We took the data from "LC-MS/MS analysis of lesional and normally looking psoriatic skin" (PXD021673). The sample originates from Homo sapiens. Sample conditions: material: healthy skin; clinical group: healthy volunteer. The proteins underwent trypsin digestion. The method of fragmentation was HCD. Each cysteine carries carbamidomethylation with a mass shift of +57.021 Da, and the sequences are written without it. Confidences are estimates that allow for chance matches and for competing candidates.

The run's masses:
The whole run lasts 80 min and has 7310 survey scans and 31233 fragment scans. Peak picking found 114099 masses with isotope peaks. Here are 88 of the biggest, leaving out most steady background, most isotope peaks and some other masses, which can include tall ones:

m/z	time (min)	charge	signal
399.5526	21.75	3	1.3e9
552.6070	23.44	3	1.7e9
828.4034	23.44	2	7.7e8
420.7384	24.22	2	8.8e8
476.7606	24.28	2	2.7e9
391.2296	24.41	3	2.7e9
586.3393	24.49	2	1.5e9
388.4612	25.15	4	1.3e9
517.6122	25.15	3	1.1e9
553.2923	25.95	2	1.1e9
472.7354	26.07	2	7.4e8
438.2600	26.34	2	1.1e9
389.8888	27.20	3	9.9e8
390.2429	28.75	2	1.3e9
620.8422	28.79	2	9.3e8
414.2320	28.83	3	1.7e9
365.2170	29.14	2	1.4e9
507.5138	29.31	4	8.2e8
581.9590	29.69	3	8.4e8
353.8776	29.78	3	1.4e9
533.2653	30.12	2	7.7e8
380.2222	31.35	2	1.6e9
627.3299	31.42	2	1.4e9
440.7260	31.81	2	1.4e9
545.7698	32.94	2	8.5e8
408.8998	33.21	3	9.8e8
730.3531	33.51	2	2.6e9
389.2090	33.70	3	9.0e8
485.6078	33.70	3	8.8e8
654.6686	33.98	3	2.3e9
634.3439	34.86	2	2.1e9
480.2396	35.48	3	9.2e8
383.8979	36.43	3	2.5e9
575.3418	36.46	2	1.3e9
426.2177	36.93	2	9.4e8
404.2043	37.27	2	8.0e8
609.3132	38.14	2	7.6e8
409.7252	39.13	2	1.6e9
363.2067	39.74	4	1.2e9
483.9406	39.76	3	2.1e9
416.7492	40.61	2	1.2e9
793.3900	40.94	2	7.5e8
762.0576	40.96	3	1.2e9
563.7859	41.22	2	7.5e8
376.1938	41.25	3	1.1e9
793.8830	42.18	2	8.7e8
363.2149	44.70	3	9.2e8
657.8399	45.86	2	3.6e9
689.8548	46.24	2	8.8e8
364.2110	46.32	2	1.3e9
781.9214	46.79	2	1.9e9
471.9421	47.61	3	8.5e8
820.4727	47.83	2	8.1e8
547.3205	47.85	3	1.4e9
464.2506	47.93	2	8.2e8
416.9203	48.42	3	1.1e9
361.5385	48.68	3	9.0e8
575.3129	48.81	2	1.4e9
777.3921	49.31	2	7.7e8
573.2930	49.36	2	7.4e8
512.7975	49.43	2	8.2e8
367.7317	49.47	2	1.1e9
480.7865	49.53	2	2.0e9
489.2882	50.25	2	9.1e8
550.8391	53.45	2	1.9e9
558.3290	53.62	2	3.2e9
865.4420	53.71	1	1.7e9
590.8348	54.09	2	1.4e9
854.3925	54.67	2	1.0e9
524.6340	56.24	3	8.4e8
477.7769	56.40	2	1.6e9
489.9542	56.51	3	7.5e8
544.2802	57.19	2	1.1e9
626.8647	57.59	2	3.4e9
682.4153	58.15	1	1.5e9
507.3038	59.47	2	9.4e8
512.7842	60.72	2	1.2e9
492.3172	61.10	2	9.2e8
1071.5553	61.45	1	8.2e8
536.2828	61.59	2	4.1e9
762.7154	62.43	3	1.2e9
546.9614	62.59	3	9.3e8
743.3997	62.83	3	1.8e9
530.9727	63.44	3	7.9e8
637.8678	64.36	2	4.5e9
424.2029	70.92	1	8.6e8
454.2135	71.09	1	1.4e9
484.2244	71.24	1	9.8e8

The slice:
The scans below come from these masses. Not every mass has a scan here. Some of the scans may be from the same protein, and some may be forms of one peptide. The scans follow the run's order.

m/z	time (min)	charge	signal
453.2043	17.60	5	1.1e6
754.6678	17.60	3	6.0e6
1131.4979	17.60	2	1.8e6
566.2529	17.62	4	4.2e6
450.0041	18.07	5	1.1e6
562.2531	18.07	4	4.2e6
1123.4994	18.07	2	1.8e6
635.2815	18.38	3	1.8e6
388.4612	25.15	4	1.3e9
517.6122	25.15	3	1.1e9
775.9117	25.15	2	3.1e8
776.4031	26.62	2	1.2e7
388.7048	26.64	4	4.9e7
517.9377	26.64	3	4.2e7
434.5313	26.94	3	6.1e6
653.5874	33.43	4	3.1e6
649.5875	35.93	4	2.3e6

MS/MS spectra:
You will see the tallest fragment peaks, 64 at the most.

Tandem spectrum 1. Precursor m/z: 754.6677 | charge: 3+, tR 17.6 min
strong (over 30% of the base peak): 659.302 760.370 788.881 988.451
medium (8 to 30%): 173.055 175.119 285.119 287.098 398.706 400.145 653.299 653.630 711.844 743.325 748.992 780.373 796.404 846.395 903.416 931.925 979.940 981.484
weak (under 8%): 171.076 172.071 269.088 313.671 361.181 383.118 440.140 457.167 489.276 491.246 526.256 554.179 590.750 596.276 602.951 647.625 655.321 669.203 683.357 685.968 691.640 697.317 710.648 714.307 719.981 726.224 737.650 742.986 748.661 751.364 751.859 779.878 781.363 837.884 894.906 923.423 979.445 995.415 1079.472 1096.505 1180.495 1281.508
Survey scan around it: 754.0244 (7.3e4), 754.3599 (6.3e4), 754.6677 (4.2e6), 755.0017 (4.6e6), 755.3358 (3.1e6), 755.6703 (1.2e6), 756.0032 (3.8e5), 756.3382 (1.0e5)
Annotated peaks: [(659.302, "y19^3"), (788.881, "y15^2"), (988.451, "y19^2"), (760.370, "y14^2"), (400.145, "b4"), (846.395, "y16^2"), (748.992, "parent-17^3"), (796.404, "y7"), (931.925, "y18^2"), (398.706, "y7^2"), (903.416, "y17^2"), (979.940, "y19-17^2"), (287.098, "b3"), (711.844, "y13^2"), (981.484, "y9"), (173.055, "b2"), (780.373, "y15-17^2"), (175.119, "y1"), (285.119, "int(GNP(ox))"), (979.445, "y19-18^2"), (440.140, "b5-17"), (491.246, "y9^2"), (269.088, "b3-18"), (361.181, "y3"), (457.167, "b5"), (489.276, "y4"), (655.321, "y12^2"), (779.878, "y15-18^2"), (697.317, "y20^3"), (751.859, "y14-17^2"), (669.203, "b7-17"), (171.076, "int(P(ox)G)"), (837.884, "y16-17^2"), (748.661, "parent-18^3"), (751.364, "y14-18^2"), (172.071, "int(GN)"), (554.179, "b6-17"), (383.118, "b4-17"), (894.906, "y17-17^2"), (596.276, "int(PP(ox)GRDG)"), (313.671, "y5^2"), (1281.508, "b13"), (1096.505, "y10"), (726.224, "b8-17"), (683.357, "y6")]
Sequences that fit: {"DGNP(ox)GNDGPP(ox)GRDGQP(ox)GHKGER": 0.90}
From: Collagen alpha-2(I) chain (COL1A2, P08123)

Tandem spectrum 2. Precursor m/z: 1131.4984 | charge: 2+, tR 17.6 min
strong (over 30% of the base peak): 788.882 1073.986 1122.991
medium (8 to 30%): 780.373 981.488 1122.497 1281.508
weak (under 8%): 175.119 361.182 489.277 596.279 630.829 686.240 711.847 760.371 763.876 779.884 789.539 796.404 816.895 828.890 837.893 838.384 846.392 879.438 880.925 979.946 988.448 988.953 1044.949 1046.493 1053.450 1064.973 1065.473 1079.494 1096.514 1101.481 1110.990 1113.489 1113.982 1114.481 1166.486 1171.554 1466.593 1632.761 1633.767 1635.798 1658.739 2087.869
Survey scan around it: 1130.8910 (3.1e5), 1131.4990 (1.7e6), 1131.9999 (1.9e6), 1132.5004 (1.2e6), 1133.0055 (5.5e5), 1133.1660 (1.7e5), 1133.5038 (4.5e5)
Same neutral mass as scan 1, in a different charge state and at about the same time. Shared peaks include that scan's y7, y9, y10, y13^2, y14^2, y15^2, y16^2 and y19^2.
Annotated peaks: [(788.882, "y15^2"), (1122.991, "parent-17^2"), (1073.986, "y21^2"), (981.488, "y9"), (1122.497, "parent-18^2"), (1281.508, "b13"), (780.373, "y15-17^2"), (175.119, "y1"), (779.884, "y15-18^2"), (1065.473, "y21-17^2"), (988.953, "y19^2 M+1"), (796.404, "y7"), (2087.869, "b21"), (1166.486, "b12"), (1096.514, "y10"), (988.448, "y19^2"), (760.371, "y14^2"), (596.279, "int(PP(ox)GRDG)"), (979.946, "y19-17^2"), (846.392, "y16^2"), (361.182, "y3"), (1064.973, "y21-18^2"), (1466.593, "b15"), (837.893, "y16-17^2"), (686.240, "b7"), (489.277, "y4"), (711.847, "y13^2"), (1079.494, "y10-17")]
Sequences that fit: {"DGNP(ox)GNDGPP(ox)GRDGQP(ox)GHKGER": 0.75}
From: Collagen alpha-2(I) chain (COL1A2, P08123), if the peptide is right

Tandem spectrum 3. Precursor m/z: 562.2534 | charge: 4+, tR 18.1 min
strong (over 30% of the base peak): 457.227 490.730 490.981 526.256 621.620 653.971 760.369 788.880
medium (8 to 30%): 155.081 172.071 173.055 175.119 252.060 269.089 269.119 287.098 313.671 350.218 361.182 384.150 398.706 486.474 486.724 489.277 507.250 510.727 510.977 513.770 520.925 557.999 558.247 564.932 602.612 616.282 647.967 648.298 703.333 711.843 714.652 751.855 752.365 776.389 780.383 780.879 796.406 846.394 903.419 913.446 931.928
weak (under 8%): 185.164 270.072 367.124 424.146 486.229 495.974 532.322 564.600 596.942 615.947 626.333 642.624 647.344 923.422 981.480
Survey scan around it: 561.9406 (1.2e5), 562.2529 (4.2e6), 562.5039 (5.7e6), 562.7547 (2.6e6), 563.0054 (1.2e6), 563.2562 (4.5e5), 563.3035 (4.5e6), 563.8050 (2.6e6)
Relative to scan 1, this peptide measures about 16.00 Da lighter. The peaks in common include that scan's y7^2, y9, y13^2, y14^2, y15^2, y16^2, y17^2 and y18^2. Shifted by that mass, divided by the ion's charge: that scan's b4 to 384.150, y19^3 to 653.971.
Annotated peaks: [(653.971, "y19^3"), (490.730, "y19^4"), (788.880, "y15^2"), (490.981, "y19^4 M+1"), (526.256, "y15^3"), (760.369, "y14^2"), (621.620, "y18^3"), (384.150, "b4"), (931.928, "y18^2"), (173.055, "b2"), (711.843, "y13^2"), (398.706, "y7^2"), (287.098, "b3"), (796.406, "y7"), (602.612, "y17^3"), (175.119, "y1"), (269.089, "b3-18"), (846.394, "y16^2"), (507.250, "y14^3"), (489.277, "y4"), (903.419, "y17^2"), (155.081, "int(PG)"), (172.071, "int(GN)"), (361.182, "y3"), (564.932, "y16^3 M+1"), (558.247, "parent-17^4 M+1"), (751.855, "y14-17^2"), (703.333, "y13-17^2"), (557.999, "parent-17^4"), (313.671, "y5^2"), (424.146, "b5-17"), (626.333, "y5"), (564.600, "y16^3"), (981.480, "y9"), (270.072, "b3-17"), (367.124, "b4-17")]
Sequences that fit: {"DGNPGNDGPP(ox)GRDGQP(ox)GHKGER": 0.70}
From: Collagen alpha-2(I) chain (COL1A2, P08123), if the peptide is right

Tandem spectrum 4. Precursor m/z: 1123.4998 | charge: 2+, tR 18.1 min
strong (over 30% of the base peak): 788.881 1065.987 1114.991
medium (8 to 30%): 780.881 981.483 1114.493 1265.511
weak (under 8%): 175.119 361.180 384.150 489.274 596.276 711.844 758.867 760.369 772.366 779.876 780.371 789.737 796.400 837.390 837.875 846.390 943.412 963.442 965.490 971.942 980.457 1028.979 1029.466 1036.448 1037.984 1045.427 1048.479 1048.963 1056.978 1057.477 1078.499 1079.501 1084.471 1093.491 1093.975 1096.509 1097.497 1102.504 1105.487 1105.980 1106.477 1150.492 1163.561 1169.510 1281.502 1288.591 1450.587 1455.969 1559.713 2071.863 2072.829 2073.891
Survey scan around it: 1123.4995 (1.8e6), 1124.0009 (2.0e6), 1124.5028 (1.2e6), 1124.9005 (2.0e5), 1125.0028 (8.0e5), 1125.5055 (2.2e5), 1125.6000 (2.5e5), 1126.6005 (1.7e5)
Compared with scan 1, this peptide measures about 16.00 Da lighter. Shared peaks include scan 1's y4, y7, y9, y10, y13^2, y14^2, y15^2 and y16^2. Moved by the same mass, divided by the ion's charge: that scan's b4 to 384.150, b13 to 1265.511, y19^2 to 980.457.
Annotated peaks: [(788.881, "y15^2"), (1065.987, "y21^2"), (1114.991, "parent-17^2"), (981.483, "y9"), (1114.493, "parent-18^2"), (1265.511, "b13"), (175.119, "y1"), (780.371, "y15-17^2"), (1057.477, "y21-17^2"), (779.876, "y15-18^2"), (796.400, "y7"), (980.457, "y19^2"), (1150.492, "b12"), (2071.863, "b21"), (596.276, "int(PP(ox)GRDG)"), (1056.978, "y21-18^2"), (361.180, "y3"), (1450.587, "b15"), (971.942, "y19-17^2"), (1096.509, "y10"), (384.150, "b4"), (760.369, "y14^2"), (846.390, "y16^2"), (837.390, "y16-18^2"), (1559.713, "y15-17"), (1036.448, "b21^2"), (489.274, "y4"), (1079.501, "y10-17"), (943.412, "b19^2"), (837.875, "y16-17^2"), (711.844, "y13^2"), (1078.499, "y10-18")]
Sequences that fit: {"DGNPGNDGPP(ox)GRDGQP(ox)GHKGER": 0.75}
From: Collagen alpha-2(I) chain (COL1A2, P08123), if the peptide is right

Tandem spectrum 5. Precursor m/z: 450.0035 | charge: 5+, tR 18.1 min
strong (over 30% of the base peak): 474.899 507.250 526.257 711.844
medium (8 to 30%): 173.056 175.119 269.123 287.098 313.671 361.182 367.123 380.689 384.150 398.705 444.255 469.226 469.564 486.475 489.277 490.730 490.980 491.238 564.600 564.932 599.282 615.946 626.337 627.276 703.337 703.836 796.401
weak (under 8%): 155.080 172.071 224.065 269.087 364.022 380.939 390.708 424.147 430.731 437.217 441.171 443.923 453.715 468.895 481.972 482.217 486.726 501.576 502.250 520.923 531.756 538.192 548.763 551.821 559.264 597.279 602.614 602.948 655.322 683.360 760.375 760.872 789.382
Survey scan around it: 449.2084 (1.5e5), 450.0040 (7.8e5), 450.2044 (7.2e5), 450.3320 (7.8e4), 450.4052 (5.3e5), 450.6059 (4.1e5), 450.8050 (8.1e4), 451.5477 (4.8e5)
Against scan 1, this peptide measures about 16.00 Da lighter. Shared peaks include scan 1's y4, y5^2, y6, y7, y7^2, y12^2, y13^2 and y14^2. Shifted by that mass: scan 1's b4 to 384.150, b5 to 441.171.
Annotated peaks: [(474.899, "y13^3"), (711.844, "y13^2"), (507.250, "y14^3"), (526.257, "y15^3"), (489.277, "y4"), (398.705, "y7^2"), (287.098, "b3"), (384.150, "b4"), (361.182, "y3"), (175.119, "y1"), (313.671, "y5^2"), (564.932, "y16^3 M+1"), (173.056, "b2"), (703.836, "y13-17^2 M+1"), (796.401, "y7"), (269.123, "int(GNP)"), (564.600, "y16^3"), (367.123, "b4-17"), (626.337, "y5"), (703.337, "y13-17^2"), (424.147, "b5-17"), (602.948, "y17^3 M+1"), (437.217, "y12^3"), (155.080, "int(PG)"), (269.087, "b3-18"), (760.872, "y14^2 M+1"), (683.360, "y6"), (172.071, "int(GN)"), (760.375, "y14^2"), (441.171, "b5"), (655.322, "y12^2"), (538.192, "b6-17"), (602.614, "y17^3"), (548.763, "y10^2")]
Sequences that fit: {"DGNPGNDGPP(ox)GRDGQP(ox)GHKGER": 0.70}
From: Collagen alpha-2(I) chain (COL1A2, P08123), if the peptide is right

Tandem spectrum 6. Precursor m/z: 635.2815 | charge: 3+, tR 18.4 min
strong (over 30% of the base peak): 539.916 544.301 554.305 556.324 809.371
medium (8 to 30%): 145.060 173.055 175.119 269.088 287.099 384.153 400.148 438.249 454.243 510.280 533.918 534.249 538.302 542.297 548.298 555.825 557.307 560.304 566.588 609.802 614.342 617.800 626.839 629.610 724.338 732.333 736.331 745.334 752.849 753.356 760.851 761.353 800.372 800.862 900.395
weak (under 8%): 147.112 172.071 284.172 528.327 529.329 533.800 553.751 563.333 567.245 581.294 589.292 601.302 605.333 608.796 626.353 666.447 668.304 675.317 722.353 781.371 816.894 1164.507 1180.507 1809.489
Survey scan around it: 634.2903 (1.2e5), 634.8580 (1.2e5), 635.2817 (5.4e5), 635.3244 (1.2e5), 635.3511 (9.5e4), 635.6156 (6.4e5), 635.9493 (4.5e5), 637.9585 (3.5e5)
Compared with scan 1, this peptide measures about 358.16 Da lighter. The peaks in common include that scan's b2 and b3. Moved by the same mass, divided by the ion's charge: that scan's y19^2 to 809.371 (y16^2 here), y19^3 to 539.916 (y16^3 here).
Annotated peaks: [(809.371, "y16^2"), (539.916, "y16^3"), (800.862, "y16-17^2"), (617.800, "y12^2"), (173.055, "b2"), (761.353, "y15^2 M+1"), (287.099, "b3"), (800.372, "y16-18^2"), (760.851, "y15^2"), (736.331, "y7-18"), (629.610, "parent-17^3"), (269.088, "b3-18"), (384.153, "b4"), (145.060, "a2"), (454.243, "y4"), (732.333, "y14^2"), (675.317, "y13^2"), (589.292, "y11^2"), (147.112, "y1"), (567.245, "b12-17^2"), (608.796, "y12-18^2"), (284.172, "y2")]
Sequences that fit: {"DGNPGNDGPP(ox)GRDGQP(ox)GHK": 0.50, "DGNP(ox)GNDGPP(ox)GRDGQPGHK": 0.10, "DGNP(ox)GNDGPPGRDGQP(ox)GHK": 0.05, "DGNPGNDGP(ox)P(ox)GRDGQPGHK": 0.05}
From: Collagen alpha-2(I) chain (COL1A2, P08123), if the peptide is right

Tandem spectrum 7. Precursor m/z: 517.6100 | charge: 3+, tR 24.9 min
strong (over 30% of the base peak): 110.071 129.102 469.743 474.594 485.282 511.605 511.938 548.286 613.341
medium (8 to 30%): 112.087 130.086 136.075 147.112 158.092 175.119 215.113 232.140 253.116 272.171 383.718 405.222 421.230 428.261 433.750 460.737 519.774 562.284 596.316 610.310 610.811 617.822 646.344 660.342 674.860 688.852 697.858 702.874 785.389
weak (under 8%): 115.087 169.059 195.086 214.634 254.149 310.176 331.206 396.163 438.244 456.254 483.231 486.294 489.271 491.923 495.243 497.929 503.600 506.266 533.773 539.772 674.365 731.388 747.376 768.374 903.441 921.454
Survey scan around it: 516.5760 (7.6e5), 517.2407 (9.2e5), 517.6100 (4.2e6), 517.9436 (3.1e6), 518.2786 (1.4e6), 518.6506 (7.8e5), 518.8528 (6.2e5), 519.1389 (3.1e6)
Annotated peaks: [(474.594, "y14^3"), (469.743, "b9^2"), (511.938, "parent-17^3"), (511.605, "parent-18^3"), (548.286, "y11^2"), (613.341, "y6"), (485.282, "y5"), (562.284, "b11^2"), (175.119, "y1"), (596.316, "y6-17"), (617.822, "y12-17^2"), (428.261, "y4"), (660.342, "b13^2"), (688.852, "b14^2"), (158.092, "y1-17"), (519.774, "y10^2"), (702.874, "y14-17^2"), (785.389, "y8"), (610.811, "b12^2"), (460.737, "b9-18^2"), (112.087, "immonium R-17"), (383.718, "b7^2"), (232.140, "y2"), (215.113, "y2-17"), (674.860, "y13-17^2 M+1"), (539.772, "y11-17^2"), (921.454, "b9-17"), (533.773, "b10^2"), (214.634, "y4^2"), (456.254, "b4"), (254.149, "int(GPV)"), (438.244, "b4-18"), (674.365, "y13-17^2"), (331.206, "y3"), (169.059, "b2-18")]
Sequences that fit: {"EGLRGPRGDQGPVGR": 0.99}
From: Collagen alpha-2(I) chain (COL1A2, P08123)

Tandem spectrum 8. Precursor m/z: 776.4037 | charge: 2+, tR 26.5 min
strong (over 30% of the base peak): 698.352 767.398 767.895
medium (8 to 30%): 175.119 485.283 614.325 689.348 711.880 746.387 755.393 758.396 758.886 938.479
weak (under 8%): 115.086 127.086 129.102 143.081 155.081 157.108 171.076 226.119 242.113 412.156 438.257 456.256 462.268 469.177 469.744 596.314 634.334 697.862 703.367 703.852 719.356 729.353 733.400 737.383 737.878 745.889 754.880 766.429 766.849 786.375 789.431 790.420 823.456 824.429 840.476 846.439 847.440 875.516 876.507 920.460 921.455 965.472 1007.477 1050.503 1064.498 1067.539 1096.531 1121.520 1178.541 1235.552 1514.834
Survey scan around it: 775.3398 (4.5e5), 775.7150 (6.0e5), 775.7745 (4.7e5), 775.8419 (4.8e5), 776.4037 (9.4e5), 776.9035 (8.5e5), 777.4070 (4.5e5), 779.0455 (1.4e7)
Against scan 7, this peptide measures about 0.98 Da heavier. Recurring here: that scan's b4, b9^2, y1 and y5. Moved by the same mass, divided by the ion's charge: that scan's b14^2 to 689.348, y6 to 614.325, y8 to 786.375.
Annotated peaks: [(767.895, "parent-17^2"), (767.398, "parent-18^2"), (614.325, "y6"), (938.479, "b9"), (485.283, "y5"), (711.880, "y14^2"), (689.348, "b14^2"), (175.119, "y1"), (456.256, "b4"), (921.455, "b9-17"), (786.375, "y8"), (766.429, "b7"), (703.367, "y14-17^2"), (155.081, "int(GP)"), (157.108, "y1-18"), (729.353, "y7"), (469.744, "b9^2"), (127.086, "int(GP-28)"), (1050.503, "b10-17"), (823.456, "b8")]
Sequences that fit: {"EGLRGPRGDQ(deam)GPVGR": 0.99}
From: Collagen alpha-2(I) chain (COL1A2, P08123)

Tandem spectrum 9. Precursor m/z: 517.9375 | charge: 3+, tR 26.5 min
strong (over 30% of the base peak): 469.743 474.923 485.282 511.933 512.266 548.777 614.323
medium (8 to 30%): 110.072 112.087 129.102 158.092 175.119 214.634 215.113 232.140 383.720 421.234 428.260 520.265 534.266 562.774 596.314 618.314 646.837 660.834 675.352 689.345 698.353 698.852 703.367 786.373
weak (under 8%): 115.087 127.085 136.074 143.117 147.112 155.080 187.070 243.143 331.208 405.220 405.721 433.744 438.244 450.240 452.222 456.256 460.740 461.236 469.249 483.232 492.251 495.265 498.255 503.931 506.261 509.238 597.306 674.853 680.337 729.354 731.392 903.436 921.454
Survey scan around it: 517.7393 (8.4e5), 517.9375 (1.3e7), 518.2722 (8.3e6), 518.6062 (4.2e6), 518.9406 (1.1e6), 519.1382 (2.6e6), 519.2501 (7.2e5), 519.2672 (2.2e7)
Same neutral mass as scan 8, at another charge and at about the same time. The peaks in common include scan 8's b4, b9^2, b14^2, y1, y5, y6, y7 and y8.
Annotated peaks: [(474.923, "y14^3"), (512.266, "parent-17^3"), (511.933, "parent-18^3"), (469.743, "b9^2"), (548.777, "y11^2"), (485.282, "y5"), (614.323, "y6"), (562.774, "b11^2"), (175.119, "y1"), (428.260, "y4"), (618.314, "y12-17^2"), (534.266, "b10^2"), (689.345, "b14^2"), (660.834, "b13^2"), (520.265, "y10^2"), (786.373, "y8"), (703.367, "y14-17^2"), (214.634, "y4^2"), (158.092, "y1-17"), (215.113, "y2-17"), (232.140, "y2"), (383.720, "b7^2"), (675.352, "y13-17^2 M+1"), (112.087, "immonium R-17"), (438.244, "b4-18"), (331.208, "y3"), (460.740, "b9-18^2"), (674.853, "y13-17^2"), (456.256, "b4"), (187.070, "b2"), (495.265, "b5-18"), (921.454, "b9-17"), (155.080, "int(GP)"), (243.143, "y5^2"), (127.085, "int(GP-28)"), (729.354, "y7"), (680.337, "b14-18^2")]
Sequences that fit: {"EGLRGPRGDQ(deam)GPVGR": 0.99}
From: Collagen alpha-2(I) chain (COL1A2, P08123)

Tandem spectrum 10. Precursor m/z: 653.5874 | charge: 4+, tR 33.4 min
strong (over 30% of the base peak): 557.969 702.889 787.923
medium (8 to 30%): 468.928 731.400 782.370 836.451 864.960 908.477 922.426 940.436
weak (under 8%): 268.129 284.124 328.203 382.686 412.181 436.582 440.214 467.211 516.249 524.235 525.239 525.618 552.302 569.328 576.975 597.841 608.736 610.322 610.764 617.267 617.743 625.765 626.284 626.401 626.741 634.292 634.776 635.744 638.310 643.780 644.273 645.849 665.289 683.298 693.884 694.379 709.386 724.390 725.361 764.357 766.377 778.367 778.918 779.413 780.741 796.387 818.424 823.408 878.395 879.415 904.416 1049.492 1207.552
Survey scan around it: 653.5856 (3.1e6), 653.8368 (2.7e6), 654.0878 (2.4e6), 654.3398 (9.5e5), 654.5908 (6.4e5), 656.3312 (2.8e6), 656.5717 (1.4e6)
Annotated peaks: [(787.923, "y16^2"), (557.969, "y17^3"), (702.889, "y14^2"), (731.400, "y15^2"), (468.928, "y14^3"), (836.451, "y17^2"), (908.477, "y19^2"), (922.426, "b11-18"), (940.436, "b11"), (864.960, "y18^2"), (525.618, "y16^3"), (597.841, "y12^2"), (779.413, "y16-17^2"), (780.741, "y25^3"), (569.328, "y11^2"), (694.379, "y14-17^2"), (268.129, "int(P(ox)GP)"), (683.298, "b8"), (796.387, "b9"), (818.424, "y26^3"), (665.289, "b8-18"), (645.849, "y13-17^2"), (576.975, "y18^3"), (778.367, "b9-18"), (328.203, "y6^2"), (1207.552, "b14"), (412.181, "int(P(ox)GPSG)"), (284.124, "int(GP(ox)P(ox))"), (693.884, "y14-18^2"), (436.582, "y13^3"), (778.918, "y16-18^2"), (626.284, "b7")]
Sequences that fit: {"TGP(ox)P(ox)GPSGISGPP(ox)GPP(ox)GPAGKEGLRGPR": 0.20, "TGPP(ox)GP(ox)SGISGPP(ox)GPP(ox)GPAGKEGLRGPR": 0.20}
From: Collagen alpha-2(I) chain (COL1A2, P08123), if the peptide is right

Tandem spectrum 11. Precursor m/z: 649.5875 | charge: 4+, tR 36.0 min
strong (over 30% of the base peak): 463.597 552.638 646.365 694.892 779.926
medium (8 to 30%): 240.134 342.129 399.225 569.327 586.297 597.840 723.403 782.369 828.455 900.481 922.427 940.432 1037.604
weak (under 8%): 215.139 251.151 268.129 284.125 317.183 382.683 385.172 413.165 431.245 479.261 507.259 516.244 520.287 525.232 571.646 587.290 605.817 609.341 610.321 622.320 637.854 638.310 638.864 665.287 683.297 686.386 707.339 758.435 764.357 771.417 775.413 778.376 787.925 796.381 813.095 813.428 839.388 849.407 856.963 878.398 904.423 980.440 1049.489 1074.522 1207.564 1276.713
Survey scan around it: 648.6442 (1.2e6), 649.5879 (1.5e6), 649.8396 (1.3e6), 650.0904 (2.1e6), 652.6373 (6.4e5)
Annotated peaks: [(779.926, "y16^2"), (646.365, "y13^2"), (552.638, "y17^3"), (694.892, "y14^2"), (463.597, "y14^3"), (723.403, "y15^2"), (900.481, "y19^2"), (828.455, "y17^2"), (922.427, "b11-18"), (597.840, "y12^2"), (940.432, "b11"), (569.327, "y11^2"), (520.287, "y16^3"), (856.963, "y18^2"), (431.245, "y13^3"), (771.417, "y16-17^2"), (813.428, "y26^3 M+1"), (796.381, "b9"), (775.413, "y25^3"), (665.287, "b8-18"), (683.297, "b8"), (268.129, "int(P(ox)GP)"), (525.232, "int(P(ox)P(ox)GPSG)"), (571.646, "y18^3"), (637.854, "y13-17^2"), (1207.564, "b14"), (778.376, "b9-18"), (284.125, "int(GP(ox)P(ox))"), (813.095, "y26^3"), (385.172, "b4")]
Sequences that fit: {"TGP(ox)P(ox)GPSGISGPP(ox)GPPGPAGKEGLRGPR": 0.30, "TGPP(ox)GP(ox)SGISGPP(ox)GPPGPAGKEGLRGPR": 0.05}
From: Collagen alpha-2(I) chain (COL1A2, P08123), if the peptide is right

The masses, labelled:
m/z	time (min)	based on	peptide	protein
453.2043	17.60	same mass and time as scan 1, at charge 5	DGNP(ox)GNDGPP(ox)GRDGQP(ox)GHKGER	COL1A2
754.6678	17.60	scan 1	DGNP(ox)GNDGPP(ox)GRDGQP(ox)GHKGER	COL1A2
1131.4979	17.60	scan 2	DGNP(ox)GNDGPP(ox)GRDGQP(ox)GHKGER (uncertain)	COL1A2, if the peptide is right
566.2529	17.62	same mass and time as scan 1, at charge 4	DGNP(ox)GNDGPP(ox)GRDGQP(ox)GHKGER	COL1A2
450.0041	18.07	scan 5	DGNPGNDGPP(ox)GRDGQP(ox)GHKGER (uncertain)	COL1A2, if the peptide is right
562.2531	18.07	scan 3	DGNPGNDGPP(ox)GRDGQP(ox)GHKGER (uncertain)	COL1A2, if the peptide is right
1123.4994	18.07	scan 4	DGNPGNDGPP(ox)GRDGQP(ox)GHKGER (uncertain)	COL1A2, if the peptide is right
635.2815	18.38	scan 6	DGNPGNDGPP(ox)GRDGQP(ox)GHK (uncertain)	COL1A2, if the peptide is right
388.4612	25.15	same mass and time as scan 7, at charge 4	EGLRGPRGDQGPVGR	COL1A2
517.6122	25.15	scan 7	EGLRGPRGDQGPVGR	COL1A2
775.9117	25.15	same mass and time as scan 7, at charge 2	EGLRGPRGDQGPVGR	COL1A2
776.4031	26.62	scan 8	EGLRGPRGDQ(deam)GPVGR	COL1A2
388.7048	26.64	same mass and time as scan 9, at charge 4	EGLRGPRGDQ(deam)GPVGR	COL1A2
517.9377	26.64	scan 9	EGLRGPRGDQ(deam)GPVGR	COL1A2
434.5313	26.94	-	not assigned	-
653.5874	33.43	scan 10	TGP(ox)P(ox)GPSGISGPP(ox)GPP(ox)GPAGKEGLRGPR (only a guess)	COL1A2, if the peptide is right
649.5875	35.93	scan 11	TGP(ox)P(ox)GPSGISGPP(ox)GPPGPAGKEGLRGPR (only a guess)	COL1A2, if the peptide is right

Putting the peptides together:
- Scans 1, 7, 8 and 9: 2 peptides of Collagen alpha-2(I) chain (COL1A2, P08123). These scans cover residues 816-830 and 927-948 of its 1366 residues. Scans 2, 3, 4, 5, 6, 10 and 11 may belong here too.